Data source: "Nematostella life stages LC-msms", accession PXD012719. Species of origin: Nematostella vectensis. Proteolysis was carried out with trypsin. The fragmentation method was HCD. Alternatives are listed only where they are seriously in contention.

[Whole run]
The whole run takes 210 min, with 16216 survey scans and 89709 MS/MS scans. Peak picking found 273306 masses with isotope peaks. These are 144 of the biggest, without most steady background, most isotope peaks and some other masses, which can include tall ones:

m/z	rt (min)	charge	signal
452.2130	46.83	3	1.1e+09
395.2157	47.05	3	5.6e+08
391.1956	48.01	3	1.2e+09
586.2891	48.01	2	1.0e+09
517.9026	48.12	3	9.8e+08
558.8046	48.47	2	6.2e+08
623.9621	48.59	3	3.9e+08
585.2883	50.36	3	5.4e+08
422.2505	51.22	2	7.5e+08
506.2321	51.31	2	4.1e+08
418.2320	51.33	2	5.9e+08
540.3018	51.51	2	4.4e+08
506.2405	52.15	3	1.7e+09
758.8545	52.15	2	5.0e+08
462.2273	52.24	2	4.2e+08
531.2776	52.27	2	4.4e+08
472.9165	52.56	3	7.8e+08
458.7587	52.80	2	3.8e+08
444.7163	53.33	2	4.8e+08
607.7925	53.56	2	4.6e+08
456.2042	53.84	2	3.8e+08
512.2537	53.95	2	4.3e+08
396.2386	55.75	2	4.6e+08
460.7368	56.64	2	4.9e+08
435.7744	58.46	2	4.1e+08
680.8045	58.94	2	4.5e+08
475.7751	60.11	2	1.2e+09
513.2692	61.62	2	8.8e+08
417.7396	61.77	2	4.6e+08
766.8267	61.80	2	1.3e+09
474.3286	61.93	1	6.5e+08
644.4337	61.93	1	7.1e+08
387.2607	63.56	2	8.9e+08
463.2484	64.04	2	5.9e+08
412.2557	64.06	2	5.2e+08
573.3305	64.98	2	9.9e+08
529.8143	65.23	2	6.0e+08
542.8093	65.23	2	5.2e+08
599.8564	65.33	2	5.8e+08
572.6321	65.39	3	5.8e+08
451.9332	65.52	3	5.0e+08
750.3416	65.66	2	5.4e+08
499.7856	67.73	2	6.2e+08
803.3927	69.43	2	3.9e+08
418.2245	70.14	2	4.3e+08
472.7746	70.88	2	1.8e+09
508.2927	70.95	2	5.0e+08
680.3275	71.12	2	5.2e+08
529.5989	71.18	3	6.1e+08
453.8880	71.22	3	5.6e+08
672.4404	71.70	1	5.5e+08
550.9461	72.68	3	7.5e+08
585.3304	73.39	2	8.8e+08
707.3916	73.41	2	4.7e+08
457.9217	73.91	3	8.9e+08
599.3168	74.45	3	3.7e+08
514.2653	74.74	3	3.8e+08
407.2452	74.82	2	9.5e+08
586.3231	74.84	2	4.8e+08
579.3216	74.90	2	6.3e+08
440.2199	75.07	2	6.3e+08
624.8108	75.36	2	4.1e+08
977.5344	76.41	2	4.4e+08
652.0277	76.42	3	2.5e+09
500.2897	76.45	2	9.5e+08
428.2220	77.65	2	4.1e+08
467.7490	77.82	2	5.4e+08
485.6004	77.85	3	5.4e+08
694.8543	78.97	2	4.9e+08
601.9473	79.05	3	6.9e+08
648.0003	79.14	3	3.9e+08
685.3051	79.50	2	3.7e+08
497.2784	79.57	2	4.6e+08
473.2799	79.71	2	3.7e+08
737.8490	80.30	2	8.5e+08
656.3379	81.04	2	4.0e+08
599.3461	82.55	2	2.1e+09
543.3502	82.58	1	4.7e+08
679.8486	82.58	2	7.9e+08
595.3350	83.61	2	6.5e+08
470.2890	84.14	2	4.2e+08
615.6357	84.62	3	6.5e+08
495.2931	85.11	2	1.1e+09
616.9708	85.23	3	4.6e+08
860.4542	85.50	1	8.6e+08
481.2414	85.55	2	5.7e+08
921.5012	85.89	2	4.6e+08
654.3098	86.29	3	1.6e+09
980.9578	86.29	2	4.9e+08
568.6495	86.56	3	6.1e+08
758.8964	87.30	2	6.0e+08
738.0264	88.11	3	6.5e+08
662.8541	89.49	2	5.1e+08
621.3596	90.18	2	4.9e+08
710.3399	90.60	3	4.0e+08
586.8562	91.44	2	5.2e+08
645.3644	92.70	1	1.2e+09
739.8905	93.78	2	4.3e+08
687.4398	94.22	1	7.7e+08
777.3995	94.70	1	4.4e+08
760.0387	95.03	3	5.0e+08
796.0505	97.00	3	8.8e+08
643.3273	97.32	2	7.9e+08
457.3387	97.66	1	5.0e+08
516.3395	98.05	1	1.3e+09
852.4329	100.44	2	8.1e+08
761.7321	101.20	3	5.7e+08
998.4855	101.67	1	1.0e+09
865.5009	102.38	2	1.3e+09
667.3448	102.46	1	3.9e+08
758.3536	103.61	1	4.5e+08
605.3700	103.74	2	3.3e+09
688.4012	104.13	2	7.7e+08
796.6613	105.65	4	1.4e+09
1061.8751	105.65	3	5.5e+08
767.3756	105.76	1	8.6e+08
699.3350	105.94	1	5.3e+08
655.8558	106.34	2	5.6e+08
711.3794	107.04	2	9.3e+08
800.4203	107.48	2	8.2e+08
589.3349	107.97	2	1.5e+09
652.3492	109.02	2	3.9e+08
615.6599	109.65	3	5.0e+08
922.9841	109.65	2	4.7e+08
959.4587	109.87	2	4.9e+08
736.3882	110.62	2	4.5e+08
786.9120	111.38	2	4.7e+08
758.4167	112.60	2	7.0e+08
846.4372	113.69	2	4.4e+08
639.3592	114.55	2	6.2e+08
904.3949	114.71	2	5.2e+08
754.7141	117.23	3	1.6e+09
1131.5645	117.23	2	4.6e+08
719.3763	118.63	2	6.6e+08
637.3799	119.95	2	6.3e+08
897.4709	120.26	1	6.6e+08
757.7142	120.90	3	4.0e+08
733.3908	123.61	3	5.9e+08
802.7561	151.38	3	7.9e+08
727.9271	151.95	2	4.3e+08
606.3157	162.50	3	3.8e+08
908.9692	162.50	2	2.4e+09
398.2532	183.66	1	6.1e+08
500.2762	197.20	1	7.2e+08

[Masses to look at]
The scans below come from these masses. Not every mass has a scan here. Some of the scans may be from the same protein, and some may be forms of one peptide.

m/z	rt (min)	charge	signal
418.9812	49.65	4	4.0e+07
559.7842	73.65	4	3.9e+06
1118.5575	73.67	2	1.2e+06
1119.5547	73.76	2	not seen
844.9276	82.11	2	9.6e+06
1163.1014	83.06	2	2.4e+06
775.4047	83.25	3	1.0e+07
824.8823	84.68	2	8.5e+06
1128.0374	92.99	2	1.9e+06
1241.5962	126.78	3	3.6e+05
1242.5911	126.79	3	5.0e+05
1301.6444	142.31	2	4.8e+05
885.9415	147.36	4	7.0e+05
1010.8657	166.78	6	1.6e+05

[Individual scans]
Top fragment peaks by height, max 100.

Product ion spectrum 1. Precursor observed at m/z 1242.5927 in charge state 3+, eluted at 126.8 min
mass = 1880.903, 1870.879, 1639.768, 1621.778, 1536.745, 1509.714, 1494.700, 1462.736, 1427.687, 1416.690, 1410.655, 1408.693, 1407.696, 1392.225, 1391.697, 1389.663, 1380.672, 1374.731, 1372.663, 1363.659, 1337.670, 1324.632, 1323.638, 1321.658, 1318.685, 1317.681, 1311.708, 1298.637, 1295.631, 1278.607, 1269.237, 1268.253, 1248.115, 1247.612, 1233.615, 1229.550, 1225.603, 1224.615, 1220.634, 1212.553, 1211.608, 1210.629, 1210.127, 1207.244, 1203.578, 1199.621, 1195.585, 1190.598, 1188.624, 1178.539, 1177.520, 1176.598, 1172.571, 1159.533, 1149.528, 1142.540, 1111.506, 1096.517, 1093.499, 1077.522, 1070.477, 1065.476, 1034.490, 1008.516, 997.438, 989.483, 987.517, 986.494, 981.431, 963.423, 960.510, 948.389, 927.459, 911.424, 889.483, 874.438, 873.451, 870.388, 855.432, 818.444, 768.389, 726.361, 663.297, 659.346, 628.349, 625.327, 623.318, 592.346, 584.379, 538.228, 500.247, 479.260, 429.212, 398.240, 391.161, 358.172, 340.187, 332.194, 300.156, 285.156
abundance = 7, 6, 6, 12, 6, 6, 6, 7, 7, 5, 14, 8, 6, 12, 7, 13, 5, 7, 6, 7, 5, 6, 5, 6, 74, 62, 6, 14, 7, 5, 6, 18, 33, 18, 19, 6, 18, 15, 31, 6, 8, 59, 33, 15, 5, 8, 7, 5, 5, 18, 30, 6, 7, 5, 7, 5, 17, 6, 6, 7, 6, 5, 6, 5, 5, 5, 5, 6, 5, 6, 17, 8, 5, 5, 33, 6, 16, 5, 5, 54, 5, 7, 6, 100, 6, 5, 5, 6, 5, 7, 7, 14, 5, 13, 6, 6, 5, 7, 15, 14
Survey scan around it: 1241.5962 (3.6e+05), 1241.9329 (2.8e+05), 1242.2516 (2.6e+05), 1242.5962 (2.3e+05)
Ion assignments:
  332.194 y3 +QGK
  479.260 y4 +F
  592.346 y5 +L
  818.444 y7 +PE
  889.483 y8 +A
  960.510 y9 +A
  1220.634 y11 +PY
  1317.681 y12 +P
  659.346 y12²⁺
  1621.778 y15 +C[Carbamidomethyl]GS
  1247.612 y23²⁺
  1536.745 y28²⁺
  300.156 b3 +IAD
  981.431 b9
  1229.550 b11 +FT
  1427.687 y26-NH3²⁺
  429.212 b4-H2O
  963.423 b9-H2O
  340.187 int(PEL)
  391.161 int(NEF)
  625.327 int(PGNKLD)
  1248.115 y23²⁺+i
  1318.685 y12+i
Hits:
* IADFGFSNEFTPGNKLDTFC[Carbamidomethyl]GSPPYAAPELFQGK selected as M+3, probable

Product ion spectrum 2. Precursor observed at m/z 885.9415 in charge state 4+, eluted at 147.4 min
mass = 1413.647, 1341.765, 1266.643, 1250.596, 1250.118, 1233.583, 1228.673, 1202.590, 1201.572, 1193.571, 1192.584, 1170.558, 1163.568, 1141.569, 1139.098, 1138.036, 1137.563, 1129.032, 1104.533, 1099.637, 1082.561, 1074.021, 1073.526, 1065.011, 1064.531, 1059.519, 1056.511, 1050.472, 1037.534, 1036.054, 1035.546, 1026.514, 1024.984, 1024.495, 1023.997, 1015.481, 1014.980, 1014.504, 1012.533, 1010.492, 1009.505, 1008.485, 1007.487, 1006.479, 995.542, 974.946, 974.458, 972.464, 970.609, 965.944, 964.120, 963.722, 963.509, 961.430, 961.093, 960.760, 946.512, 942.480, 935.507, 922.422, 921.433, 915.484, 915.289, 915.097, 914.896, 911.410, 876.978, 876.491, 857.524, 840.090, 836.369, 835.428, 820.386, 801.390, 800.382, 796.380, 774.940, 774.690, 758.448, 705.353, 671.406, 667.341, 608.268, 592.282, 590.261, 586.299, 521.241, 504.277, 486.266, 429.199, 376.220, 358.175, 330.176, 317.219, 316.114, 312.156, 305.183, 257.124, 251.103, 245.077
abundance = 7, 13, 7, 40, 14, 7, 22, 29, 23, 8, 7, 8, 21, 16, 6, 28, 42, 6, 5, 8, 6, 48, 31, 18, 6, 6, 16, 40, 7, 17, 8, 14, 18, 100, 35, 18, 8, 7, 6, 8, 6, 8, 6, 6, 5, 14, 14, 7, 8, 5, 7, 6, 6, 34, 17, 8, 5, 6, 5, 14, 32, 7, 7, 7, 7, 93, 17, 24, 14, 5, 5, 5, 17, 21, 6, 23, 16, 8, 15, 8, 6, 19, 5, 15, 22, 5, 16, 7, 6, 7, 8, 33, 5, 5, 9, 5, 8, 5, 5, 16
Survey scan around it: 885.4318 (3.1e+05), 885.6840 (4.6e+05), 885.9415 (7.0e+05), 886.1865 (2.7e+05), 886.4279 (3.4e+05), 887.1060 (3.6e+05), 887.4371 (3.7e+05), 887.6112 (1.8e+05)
Ion assignments:
  305.183 y3 +ASK
  376.220 y4 +A
  504.277 y5 +Q
  667.341 y6 +Y
  796.380 y7 +E
  911.410 y8 +D
  1024.495 y9 +I
  1137.563 y10 +L
  245.077 b2 +ED
  1104.533 b9
  1233.583 b10 +E
  974.458 b16²⁺
  1023.997 b17²⁺ +V
  1073.526 b18²⁺ +V
  1201.572 b20²⁺ +QQ
  801.390 b20³⁺
  486.266 y5-H2O
  1006.479 y9-H2O
  1007.487 y9-NH3
  972.464 b8-NH3
  608.268 b10-H2O²⁺
  965.944 b16-NH3²⁺
  1014.980 b17-H2O²⁺
  1015.481 b17-NH3²⁺
  1064.531 b18-H2O²⁺
  1065.011 b18-NH3²⁺
  1129.032 b19-NH3²⁺
  1192.584 b20-H2O²⁺
  358.175 int(QAAS)
  1008.485 y9-NH3+i
  1074.021 b18²⁺+i
Hits:
* EDIFKENLDELDNSREVVQQLIDEYQAASK selected as M+2, probable

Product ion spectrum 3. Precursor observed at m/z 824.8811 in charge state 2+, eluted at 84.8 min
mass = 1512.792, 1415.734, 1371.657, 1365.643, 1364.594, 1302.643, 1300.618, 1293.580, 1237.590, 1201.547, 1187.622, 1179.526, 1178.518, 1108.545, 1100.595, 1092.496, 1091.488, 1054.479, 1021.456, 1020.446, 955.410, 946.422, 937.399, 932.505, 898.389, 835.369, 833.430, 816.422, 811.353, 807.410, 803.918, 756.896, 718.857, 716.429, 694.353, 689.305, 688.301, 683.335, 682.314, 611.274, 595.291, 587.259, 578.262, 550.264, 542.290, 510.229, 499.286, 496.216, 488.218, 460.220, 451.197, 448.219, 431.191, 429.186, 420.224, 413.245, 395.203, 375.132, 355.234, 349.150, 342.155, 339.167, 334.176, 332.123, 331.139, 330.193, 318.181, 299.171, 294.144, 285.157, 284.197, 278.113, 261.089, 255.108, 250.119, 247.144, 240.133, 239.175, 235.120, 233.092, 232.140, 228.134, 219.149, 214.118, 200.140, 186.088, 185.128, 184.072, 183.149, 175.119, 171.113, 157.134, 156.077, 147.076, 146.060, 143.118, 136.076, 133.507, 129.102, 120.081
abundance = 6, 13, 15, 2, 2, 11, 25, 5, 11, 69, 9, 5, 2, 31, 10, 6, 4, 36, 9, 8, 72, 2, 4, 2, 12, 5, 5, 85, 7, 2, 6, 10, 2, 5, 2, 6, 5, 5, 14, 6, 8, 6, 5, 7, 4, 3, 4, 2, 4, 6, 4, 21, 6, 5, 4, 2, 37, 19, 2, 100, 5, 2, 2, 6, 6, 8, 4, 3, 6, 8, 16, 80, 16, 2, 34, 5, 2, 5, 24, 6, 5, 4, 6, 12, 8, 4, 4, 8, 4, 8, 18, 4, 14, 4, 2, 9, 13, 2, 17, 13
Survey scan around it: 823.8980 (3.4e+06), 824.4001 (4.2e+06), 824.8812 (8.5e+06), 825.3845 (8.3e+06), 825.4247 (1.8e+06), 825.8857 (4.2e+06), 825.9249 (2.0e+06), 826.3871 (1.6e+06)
Ion assignments:
  175.119 y1 +R
  232.140 y2 +G
  395.203 y3 +Y
  510.229 y4 +D
  611.274 y5 +T
  682.314 y6 +A
  811.353 y7 +E
  898.389 y8 +S
  955.410 y9 +G
  1054.479 y10 +V
  1201.547 y11 +F
  1300.618 y12 +V
  1371.657 y13 +A
  278.113 b2 +NY
  349.150 b3 +A
  448.219 b4 +V
  595.291 b5 +F
  694.353 b6 +V
  937.399 y9-H2O
  261.089 b2-NH3
  331.139 b3-H2O
  332.123 b3-NH3
  431.191 b4-NH3
  578.262 b5-NH3
  1021.456 b10-NH3
  250.119 a2
  420.224 a4
  143.118 int(AV-CO)
  171.113 int(AV)
  219.149 int(VF-CO)
  247.144 int(VF)
  318.181 int(AVF)
  334.176 int(YAV)
  120.081 imm(F)
  136.076 imm(Y)
Hits:
* NYAVFVGSEATDYGR, secure

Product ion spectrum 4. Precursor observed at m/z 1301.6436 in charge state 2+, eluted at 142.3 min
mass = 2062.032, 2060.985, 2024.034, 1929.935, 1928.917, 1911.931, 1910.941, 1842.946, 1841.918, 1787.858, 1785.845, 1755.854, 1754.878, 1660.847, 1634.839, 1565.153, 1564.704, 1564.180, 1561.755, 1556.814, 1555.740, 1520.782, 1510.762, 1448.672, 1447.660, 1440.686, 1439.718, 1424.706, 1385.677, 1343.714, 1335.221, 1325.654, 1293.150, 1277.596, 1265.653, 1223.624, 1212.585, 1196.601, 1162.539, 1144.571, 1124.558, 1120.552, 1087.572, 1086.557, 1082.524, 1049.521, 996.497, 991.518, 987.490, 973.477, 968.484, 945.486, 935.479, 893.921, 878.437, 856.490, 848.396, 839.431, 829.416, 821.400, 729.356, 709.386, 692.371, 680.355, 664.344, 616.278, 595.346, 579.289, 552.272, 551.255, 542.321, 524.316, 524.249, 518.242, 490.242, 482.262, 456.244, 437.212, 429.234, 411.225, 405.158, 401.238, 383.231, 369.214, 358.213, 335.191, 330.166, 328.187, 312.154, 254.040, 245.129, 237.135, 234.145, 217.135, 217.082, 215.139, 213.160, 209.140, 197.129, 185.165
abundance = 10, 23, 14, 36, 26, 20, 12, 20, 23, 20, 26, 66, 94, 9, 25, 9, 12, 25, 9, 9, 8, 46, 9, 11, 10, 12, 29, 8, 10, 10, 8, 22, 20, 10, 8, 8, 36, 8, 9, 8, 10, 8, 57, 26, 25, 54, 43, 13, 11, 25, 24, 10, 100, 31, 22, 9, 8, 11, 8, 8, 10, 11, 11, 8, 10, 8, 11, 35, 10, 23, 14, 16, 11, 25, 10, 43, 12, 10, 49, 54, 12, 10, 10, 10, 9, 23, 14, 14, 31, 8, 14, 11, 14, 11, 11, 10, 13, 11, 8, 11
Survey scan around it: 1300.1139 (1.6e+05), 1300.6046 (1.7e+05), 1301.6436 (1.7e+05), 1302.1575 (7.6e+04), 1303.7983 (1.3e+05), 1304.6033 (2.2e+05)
Ion assignments:
  234.145 y2 +SK
  335.191 y3 +T
  482.262 y4 +F
  595.346 y5 +I
  709.386 y6 +N
  935.479 y8 +PE
  1049.521 y9 +N
  1212.585 y10 +Y
  1325.654 y11 +L
  1440.686 y12 +N[Deamidated]
  1755.854 y15 +PFA
  878.437 y15²⁺
  1929.935 y17 +SS
  2060.985 y18 +M
  213.160 b2 +VI
  328.187 b3 +D
  429.234 b4 +T
  542.321 b5 +I
  1277.596 b12
  692.371 y6-NH3
  821.400 y7-NH3
  1911.931 y17-H2O
  411.225 b4-H2O
  524.316 b5-H2O
  829.416 b8-H2O
  1144.571 b11-H2O
  185.165 a2
  401.238 a4
  1293.150 prec-NH3²⁺
  312.154 int(IDT-H2O)
  330.166 int(IDT)
Hits:
* VIDTIMSSPFAN[Deamidated]LYNPENIFTSK, probable

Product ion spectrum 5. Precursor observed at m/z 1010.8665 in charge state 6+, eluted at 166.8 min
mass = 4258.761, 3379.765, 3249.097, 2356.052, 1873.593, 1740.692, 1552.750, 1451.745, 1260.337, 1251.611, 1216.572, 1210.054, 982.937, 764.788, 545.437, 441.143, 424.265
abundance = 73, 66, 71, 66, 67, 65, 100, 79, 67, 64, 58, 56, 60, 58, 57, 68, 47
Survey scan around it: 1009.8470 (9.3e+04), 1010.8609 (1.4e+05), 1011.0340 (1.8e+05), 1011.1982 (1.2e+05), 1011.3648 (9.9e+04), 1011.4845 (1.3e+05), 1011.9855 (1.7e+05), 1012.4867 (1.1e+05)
Ion assignments: nothing assigned
Hits: not identified

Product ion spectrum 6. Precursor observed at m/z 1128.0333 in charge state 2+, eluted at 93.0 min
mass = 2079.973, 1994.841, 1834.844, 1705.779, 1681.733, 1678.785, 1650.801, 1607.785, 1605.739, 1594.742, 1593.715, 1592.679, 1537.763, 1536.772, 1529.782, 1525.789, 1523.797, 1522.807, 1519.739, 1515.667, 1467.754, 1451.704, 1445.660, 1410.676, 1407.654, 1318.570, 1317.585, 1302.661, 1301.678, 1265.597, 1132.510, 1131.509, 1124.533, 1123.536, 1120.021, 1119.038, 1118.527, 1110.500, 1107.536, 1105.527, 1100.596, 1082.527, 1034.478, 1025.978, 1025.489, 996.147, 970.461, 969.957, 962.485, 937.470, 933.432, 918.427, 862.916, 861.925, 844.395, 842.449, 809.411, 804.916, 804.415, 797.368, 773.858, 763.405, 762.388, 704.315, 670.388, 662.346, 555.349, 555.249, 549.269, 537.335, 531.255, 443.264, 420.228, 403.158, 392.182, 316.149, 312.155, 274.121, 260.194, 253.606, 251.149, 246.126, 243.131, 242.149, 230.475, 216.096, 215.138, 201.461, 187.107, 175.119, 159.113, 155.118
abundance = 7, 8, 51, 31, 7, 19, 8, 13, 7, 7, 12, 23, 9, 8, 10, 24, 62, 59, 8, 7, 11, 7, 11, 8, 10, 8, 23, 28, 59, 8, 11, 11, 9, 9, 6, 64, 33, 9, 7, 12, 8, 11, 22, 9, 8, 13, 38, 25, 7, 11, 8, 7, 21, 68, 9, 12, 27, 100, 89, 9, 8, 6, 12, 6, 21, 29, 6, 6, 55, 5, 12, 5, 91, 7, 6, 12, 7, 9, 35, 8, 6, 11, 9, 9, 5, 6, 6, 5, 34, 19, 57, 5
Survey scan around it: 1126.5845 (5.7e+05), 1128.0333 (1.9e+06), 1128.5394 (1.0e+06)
Ion assignments:
  260.194 y2 +LK
  420.228 y3 +C[Carbamidomethyl]
  549.269 y4 +E
  662.346 y5 +L
  809.411 y6 +F
  937.470 y7 +Q
  1123.536 y9 +GE
  1536.772 y13
  1607.785 y14 +A
  804.415 y14²⁺
  861.925 y15²⁺ +D
  969.957 y17²⁺ +TD
  1034.478 y18²⁺ +E
  187.107 b2 +SV
  316.149 b3 +E
  1131.509 b11
  1317.585 b13 +GE
  1445.660 b14 +Q
  1592.679 b15 +F
  1705.779 b16 +L
  1834.844 b17 +E
  1994.841 b18 +C[Carbamidomethyl]
  531.255 y4-H2O
  1105.527 y9-H2O
  1519.739 y13-NH3
  1025.489 y18-H2O²⁺
  1025.978 y18-NH3²⁺
  844.395 b16-H2O²⁺
  159.113 a2
  1118.527 prec-H2O²⁺
  1119.038 prec-NH3²⁺
  215.138 int(LE-CO)
  216.096 int(AGS)
  243.131 int(LE)
  246.126 int(C[Carbamidomethyl]L-CO)
  274.121 int(C[Carbamidomethyl]L)
  804.916 y14²⁺+i
  970.461 y17²⁺+i
  1124.533 y9+i
  1132.510 b11+i
  1537.763 y13+i
Hits:
* SVETDDAGSLRGEQFLEC[Carbamidomethyl]LK selected as M+1, secure

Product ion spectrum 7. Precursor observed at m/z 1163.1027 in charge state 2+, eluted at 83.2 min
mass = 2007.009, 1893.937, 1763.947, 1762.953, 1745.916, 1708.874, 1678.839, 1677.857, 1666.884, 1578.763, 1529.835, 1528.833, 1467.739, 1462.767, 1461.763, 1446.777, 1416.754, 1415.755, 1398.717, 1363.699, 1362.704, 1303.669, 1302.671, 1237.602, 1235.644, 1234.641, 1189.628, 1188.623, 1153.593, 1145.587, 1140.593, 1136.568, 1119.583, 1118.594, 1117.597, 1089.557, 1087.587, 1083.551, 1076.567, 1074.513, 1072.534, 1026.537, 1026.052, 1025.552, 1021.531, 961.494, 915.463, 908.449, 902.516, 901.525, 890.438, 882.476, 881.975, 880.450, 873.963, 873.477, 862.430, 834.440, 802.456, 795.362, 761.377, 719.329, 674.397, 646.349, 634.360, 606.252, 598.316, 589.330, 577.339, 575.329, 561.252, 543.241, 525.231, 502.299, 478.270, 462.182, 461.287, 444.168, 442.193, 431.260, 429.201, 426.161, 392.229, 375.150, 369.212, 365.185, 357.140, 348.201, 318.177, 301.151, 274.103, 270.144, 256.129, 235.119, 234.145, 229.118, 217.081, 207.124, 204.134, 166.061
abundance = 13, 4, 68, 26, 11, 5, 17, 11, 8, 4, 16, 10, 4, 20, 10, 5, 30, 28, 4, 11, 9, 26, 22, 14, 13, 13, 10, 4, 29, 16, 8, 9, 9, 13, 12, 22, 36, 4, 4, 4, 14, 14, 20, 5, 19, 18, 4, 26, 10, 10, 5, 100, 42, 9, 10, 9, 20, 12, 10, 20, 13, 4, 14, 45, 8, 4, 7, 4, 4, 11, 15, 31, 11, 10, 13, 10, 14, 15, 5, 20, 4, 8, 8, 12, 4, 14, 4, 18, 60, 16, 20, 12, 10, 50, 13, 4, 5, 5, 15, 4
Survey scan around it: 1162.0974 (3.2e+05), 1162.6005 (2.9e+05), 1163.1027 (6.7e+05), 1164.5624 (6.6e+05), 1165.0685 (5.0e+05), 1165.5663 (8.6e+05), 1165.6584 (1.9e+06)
Ion assignments:
  234.145 y2 +SK
  365.185 y3 +M
  478.270 y4 +L
  577.339 y5 +V
  634.360 y6 +G
  834.440 y8 +AE
  1087.587 y11 +PGV
  1467.739 y14 +NEH
  1708.874 y16 +LQ
  1026.052 y19²⁺ +LTQ
  1076.567 y20²⁺ +T
  1237.602 b11
  1089.557 b21²⁺
  1578.763 y15-NH3
  256.129 b3-H2O
  369.212 b4-H2O
  598.316 b6-H2O
  1083.551 b10-NH3
  915.463 b18-NH3²⁺
  1153.593 prec-H2O²⁺
Hits:
* TATLTQLQNEHPGVAEGVLMSK selected as M+1, secure

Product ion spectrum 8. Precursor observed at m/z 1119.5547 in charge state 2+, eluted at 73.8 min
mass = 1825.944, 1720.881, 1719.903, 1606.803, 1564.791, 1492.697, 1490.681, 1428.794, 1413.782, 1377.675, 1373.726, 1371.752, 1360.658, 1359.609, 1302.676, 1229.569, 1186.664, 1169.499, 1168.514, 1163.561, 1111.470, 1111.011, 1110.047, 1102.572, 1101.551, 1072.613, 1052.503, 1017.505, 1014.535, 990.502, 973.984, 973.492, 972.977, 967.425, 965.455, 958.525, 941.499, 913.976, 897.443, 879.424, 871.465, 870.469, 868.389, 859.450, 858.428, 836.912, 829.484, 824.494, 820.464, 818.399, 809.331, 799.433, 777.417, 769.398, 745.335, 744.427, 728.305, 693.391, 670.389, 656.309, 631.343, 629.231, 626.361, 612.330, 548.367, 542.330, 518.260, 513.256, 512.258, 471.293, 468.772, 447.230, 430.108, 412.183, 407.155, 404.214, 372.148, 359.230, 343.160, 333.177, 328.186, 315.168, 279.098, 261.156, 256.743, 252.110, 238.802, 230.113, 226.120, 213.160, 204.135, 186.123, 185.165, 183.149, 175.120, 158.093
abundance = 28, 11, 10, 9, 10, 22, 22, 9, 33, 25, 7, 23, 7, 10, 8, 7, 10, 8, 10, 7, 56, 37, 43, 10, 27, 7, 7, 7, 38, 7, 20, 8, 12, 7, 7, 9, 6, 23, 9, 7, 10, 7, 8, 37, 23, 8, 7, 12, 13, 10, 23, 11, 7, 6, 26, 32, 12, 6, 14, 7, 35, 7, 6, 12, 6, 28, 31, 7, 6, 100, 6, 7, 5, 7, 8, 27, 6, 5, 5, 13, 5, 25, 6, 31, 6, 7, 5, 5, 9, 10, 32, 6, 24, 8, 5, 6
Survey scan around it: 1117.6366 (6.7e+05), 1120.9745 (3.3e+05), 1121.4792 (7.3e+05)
Ion assignments:
  204.135 y2 +GK
  333.177 y3 +E
  404.214 y4 +A
  518.260 y5 +N
  631.343 y6 +L
  744.427 y7 +I
  859.450 y8 +D
  958.525 y9 +V
  972.977 y18²⁺
  809.331 b7
  1377.675 b12
  1492.697 b13 +D
  186.123 y2-H2O
  315.168 y3-H2O
  941.499 y9-NH3
  1360.658 b12-NH3
  1110.047 prec-NH3²⁺
  328.186 int(LVD)
Hits:
* YKGSEEDNKNLVDILNAEGK selected as M+2, secure

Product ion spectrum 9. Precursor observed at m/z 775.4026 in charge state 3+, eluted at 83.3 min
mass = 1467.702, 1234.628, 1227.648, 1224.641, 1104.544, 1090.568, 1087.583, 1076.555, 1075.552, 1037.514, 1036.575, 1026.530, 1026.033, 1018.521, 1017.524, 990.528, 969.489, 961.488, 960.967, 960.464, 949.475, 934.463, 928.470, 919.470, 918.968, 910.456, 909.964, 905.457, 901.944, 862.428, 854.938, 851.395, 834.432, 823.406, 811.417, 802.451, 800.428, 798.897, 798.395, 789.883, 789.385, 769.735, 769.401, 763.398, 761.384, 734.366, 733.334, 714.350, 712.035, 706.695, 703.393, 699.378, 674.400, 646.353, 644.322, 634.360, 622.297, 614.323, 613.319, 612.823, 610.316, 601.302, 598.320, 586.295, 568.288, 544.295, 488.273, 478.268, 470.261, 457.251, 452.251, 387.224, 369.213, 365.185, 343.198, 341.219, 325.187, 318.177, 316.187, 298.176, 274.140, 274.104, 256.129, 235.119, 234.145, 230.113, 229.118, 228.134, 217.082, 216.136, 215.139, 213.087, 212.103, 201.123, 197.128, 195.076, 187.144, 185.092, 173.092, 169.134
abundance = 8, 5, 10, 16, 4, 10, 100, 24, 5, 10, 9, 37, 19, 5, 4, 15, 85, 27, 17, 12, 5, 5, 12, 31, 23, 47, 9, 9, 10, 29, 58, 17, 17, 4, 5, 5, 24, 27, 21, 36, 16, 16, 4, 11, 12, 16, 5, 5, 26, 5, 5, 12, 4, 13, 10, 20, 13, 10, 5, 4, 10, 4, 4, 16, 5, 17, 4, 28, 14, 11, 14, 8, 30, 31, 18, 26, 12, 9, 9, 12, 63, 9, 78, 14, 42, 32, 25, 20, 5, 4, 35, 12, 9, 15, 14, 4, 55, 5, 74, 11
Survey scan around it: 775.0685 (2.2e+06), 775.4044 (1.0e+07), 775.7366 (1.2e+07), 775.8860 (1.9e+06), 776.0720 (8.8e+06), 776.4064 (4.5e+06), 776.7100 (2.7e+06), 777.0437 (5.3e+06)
Ion assignments:
  234.145 y2 +SK
  365.185 y3 +M
  478.268 y4 +L
  634.360 y6 +GV
  763.398 y7 +E
  834.432 y8 +A
  990.528 y10 +GV
  1087.583 y11 +P
  544.295 y11²⁺
  1224.641 y12 +H
  612.823 y12²⁺
  734.366 y14²⁺ +NE
  798.395 y15²⁺ +Q
  854.938 y16²⁺ +L
  918.968 y17²⁺ +Q
  969.489 y18²⁺ +T
  1026.033 y19²⁺ +L
  1076.555 y20²⁺ +T
  173.092 b2 +TA
  274.140 b3 +T
  387.224 b4 +L
  488.273 b5 +T
  216.136 y2-H2O
  789.385 y15-H2O²⁺
  789.883 y15-NH3²⁺
  909.964 y17-H2O²⁺
  910.456 y17-NH3²⁺
  1017.524 y19-NH3²⁺
  256.129 b3-H2O
  369.213 b4-H2O
  470.261 b5-H2O
  598.320 b6-H2O
  1037.514 b20-NH3²⁺
  769.401 prec-H2O³⁺
  187.144 int(TL-CO)
  197.128 int(TL-H2O)
  212.103 int(TQ-H2O)
  215.139 int(TL)
  228.134 int(GVA)
  230.113 int(TQ)
  235.119 int(HP)
  298.176 int(TLT-H2O)
  316.187 int(TLT)
  325.187 int(PGVA)
  343.198 int(LTQ)
  798.897 y15²⁺+i
  919.470 y17²⁺+i
  1026.530 y19²⁺+i
Hits:
* TATLTQLQNEHPGVAEGVLMSK, secure

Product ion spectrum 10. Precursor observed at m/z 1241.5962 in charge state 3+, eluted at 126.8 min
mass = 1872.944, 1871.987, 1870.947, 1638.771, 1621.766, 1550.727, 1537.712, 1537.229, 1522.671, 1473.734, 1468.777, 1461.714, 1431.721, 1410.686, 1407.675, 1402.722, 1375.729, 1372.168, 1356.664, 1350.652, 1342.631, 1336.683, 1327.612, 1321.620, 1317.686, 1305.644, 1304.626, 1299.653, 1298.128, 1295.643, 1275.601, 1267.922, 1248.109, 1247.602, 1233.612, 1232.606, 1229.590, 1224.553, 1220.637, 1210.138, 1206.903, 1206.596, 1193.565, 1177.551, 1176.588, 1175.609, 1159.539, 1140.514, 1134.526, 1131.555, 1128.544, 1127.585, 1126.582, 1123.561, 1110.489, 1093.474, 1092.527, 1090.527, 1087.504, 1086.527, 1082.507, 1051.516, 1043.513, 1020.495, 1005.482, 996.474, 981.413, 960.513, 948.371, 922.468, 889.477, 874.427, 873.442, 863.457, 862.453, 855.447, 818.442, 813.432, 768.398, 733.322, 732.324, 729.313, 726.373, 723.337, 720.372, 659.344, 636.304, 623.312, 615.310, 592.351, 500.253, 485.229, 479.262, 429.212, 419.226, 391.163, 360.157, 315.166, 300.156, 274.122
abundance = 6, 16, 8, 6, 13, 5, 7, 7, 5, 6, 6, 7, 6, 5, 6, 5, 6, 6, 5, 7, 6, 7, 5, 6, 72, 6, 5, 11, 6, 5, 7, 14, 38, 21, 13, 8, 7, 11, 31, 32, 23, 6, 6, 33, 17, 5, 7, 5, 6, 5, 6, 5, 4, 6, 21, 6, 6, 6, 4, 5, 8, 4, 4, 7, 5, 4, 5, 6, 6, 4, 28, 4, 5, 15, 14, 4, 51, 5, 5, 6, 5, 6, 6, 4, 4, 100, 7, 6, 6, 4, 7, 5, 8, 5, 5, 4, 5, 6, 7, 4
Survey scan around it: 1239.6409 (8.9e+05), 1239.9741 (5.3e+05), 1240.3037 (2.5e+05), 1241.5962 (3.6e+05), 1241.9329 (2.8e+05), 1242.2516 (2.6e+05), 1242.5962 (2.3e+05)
Ion assignments:
  479.262 y4
  592.351 y5 +L
  818.442 y7 +PE
  889.477 y8 +A
  960.513 y9 +A
  1123.561 y10 +Y
  1220.637 y11 +P
  1317.686 y12 +P
  659.344 y12²⁺
  1461.714 y14 +GS
  1621.766 y15 +C[Carbamidomethyl]
  1247.602 y23²⁺
  1298.128 y24²⁺ +T
  1638.771 y30²⁺
  300.156 b3 +IAD
  981.413 b9
  315.166 y3-NH3
  1299.653 y12-H2O
  429.212 b4-H2O
  1110.489 b10-H2O
  391.163 int(NEF)
  500.253 int(PPYAA)
  615.310 int(PELFQ)
  1248.109 y23²⁺+i
Hits:
* IADFGFSNEFTPGNKLDTFC[Carbamidomethyl]GSPPYAAPELFQGK, probable

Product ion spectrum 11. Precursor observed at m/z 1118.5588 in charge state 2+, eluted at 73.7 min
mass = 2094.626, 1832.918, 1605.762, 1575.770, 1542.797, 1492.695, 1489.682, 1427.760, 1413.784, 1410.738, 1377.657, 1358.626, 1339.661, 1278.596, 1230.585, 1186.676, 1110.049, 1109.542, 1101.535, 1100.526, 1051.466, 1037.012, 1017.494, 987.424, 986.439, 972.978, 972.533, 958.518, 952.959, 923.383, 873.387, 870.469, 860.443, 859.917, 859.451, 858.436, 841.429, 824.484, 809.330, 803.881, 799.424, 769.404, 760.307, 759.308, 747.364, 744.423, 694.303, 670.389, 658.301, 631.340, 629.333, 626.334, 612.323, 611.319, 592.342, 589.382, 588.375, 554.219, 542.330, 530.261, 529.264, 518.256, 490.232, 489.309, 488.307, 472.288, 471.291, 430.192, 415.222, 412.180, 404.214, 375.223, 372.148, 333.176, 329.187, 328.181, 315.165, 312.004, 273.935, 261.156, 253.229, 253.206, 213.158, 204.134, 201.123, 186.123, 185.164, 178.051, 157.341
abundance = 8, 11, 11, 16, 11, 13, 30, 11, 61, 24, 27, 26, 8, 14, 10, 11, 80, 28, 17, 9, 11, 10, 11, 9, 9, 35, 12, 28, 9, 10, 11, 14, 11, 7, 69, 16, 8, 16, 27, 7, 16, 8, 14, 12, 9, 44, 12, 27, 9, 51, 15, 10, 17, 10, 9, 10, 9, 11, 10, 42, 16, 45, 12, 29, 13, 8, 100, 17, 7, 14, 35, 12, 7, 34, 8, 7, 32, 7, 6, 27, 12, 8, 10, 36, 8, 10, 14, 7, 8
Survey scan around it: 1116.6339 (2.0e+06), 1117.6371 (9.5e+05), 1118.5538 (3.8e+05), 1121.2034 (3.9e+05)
Ion assignments:
  204.134 y2 +GK
  333.176 y3 +E
  404.214 y4 +A
  518.256 y5 +N
  631.340 y6 +L
  744.423 y7 +I
  859.451 y8 +D
  958.518 y9 +V
  1542.797 y14
  972.978 y18²⁺
  1037.012 y19²⁺ +K
  694.303 b6
  809.330 b7 +D
  923.383 b8 +N
  1051.466 b9 +K
  1278.596 b11 +NL
  1377.657 b12 +V
  1492.695 b13 +D
  1605.762 b14 +I
  1832.918 b16 +LN
  186.123 y2-H2O
  315.165 y3-H2O
  841.429 y8-H2O
  1109.542 prec-H2O²⁺
  1110.049 prec-NH3²⁺
  185.164 int(LV-CO)
  213.158 int(LV)
  372.148 int(NAEG)
Hits:
* YKGSEEDNKNLVDILNAEGK, secure

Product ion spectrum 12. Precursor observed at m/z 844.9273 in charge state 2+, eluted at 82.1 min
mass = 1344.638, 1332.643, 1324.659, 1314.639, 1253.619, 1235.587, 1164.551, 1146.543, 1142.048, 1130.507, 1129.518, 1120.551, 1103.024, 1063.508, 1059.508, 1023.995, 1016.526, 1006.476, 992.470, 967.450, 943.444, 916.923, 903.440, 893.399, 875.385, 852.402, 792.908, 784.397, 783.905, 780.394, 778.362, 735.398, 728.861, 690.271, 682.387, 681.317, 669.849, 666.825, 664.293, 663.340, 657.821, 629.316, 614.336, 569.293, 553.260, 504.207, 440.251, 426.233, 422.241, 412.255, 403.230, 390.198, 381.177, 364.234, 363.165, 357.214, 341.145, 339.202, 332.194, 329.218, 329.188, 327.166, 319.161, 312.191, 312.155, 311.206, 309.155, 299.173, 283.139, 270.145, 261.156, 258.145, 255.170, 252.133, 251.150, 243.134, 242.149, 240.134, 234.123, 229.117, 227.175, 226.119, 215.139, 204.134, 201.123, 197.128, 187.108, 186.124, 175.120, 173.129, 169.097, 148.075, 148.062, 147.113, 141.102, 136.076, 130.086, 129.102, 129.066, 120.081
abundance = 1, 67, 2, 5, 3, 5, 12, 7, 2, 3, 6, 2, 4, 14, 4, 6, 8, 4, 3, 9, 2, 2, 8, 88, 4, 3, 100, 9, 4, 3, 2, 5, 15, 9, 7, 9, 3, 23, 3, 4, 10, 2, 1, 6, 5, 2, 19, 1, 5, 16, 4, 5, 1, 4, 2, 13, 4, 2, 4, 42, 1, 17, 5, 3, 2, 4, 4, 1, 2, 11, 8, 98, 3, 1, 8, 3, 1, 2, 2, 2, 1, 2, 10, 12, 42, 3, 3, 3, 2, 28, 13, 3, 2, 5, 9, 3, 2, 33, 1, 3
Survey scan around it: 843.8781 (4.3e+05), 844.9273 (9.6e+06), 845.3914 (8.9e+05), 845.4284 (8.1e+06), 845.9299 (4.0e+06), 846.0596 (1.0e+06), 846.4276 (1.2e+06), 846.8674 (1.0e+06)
Ion assignments:
  147.113 y1 +K
  204.134 y2 +G
  319.161 y3 +D
  390.198 y4 +A
  553.260 y5 +Y
  681.317 y6 +Q
  893.399 y8 +PD
  1006.476 y9 +I
  1063.508 y10 +G
  1164.551 y11 +T
  1235.587 y12 +A
  1332.643 y13 +P
  666.825 y13²⁺
  201.123 b2 +SL
  258.145 b3 +G
  357.214 b4 +V
  129.102 y1-H2O
  130.086 y1-NH3
  186.124 y2-H2O
  187.108 y2-NH3
  664.293 y6-NH3
  875.385 y8-H2O
  1146.543 y11-H2O
  1314.639 y13-H2O
  657.821 y13-H2O²⁺
  240.134 b3-H2O
  339.202 b4-H2O
  173.129 a2
  329.218 a4
  141.102 int(PA-CO)
  169.097 int(PA)
  197.128 int(VP)
  252.133 int(PAT-H2O)
  270.145 int(PAT)
  327.166 int(PATG)
  341.145 int(PDQ)
  363.165 int(QYA)
  440.251 int(PATGI)
  504.207 int(PDQY)
  690.271 int(PDQYAD)
  136.076 imm(Y)
Hits:
* SLGVPATGIPDQYADGK, secure

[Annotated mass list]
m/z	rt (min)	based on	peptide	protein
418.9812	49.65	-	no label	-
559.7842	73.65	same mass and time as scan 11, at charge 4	YKGSEEDNKNLVDILNAEGK	Aromatic-L-amino-acid decarboxylase (A7RYR9)
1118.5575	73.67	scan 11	YKGSEEDNKNLVDILNAEGK	Aromatic-L-amino-acid decarboxylase (A7RYR9)
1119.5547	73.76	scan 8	YKGSEEDNKNLVDILNAEGK selected as M+2	Aromatic-L-amino-acid decarboxylase (A7RYR9)
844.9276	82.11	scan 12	SLGVPATGIPDQYADGK	Glycine N-methyltransferase (A7SSQ7)
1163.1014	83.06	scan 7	TATLTQLQNEHPGVAEGVLMSK selected as M+1	Aromatic-L-amino-acid decarboxylase (A7RYR9)
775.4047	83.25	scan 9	TATLTQLQNEHPGVAEGVLMSK	Aromatic-L-amino-acid decarboxylase (A7RYR9)
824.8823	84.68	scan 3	NYAVFVGSEATDYGR	Reticulocalbin-3 (A7SKE6)
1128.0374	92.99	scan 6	SVETDDAGSLRGEQFLEC[Carbamidomethyl]LK selected as M+1	Aromatic-L-amino-acid decarboxylase (A7RYR9)
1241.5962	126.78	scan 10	IADFGFSNEFTPGNKLDTFC[Carbamidomethyl]GSPPYAAPELFQGK	MAP/microtubule affinity-regulating kinase 3 (A7SZV3)
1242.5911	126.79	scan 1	IADFGFSNEFTPGNKLDTFC[Carbamidomethyl]GSPPYAAPELFQGK selected as M+3	MAP/microtubule affinity-regulating kinase 3 (A7SZV3)
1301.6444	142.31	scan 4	VIDTIMSSPFAN[Deamidated]LYNPENIFTSK	Tubulin gamma chain (A7SSE3)
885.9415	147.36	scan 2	EDIFKENLDELDNSREVVQQLIDEYQAASK selected as M+2	Tubulin gamma chain (A7SSE3)
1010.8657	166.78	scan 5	no label	-

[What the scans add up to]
- Scans 2 and 4: 2 peptides of Tubulin gamma chain (NEMVEDRAFT_v1g173802, A7SSE3). These scans cover residues 73-95 and 411-440 of its 463 residues.
- Scans 6, 7, 8, 9 and 11: 3 peptides of Aromatic-L-amino-acid decarboxylase (NEMVEDRAFT_v1g204120, A7RYR9). These scans cover residues 166-187, 213-232 and 416-435 of its 455 residues.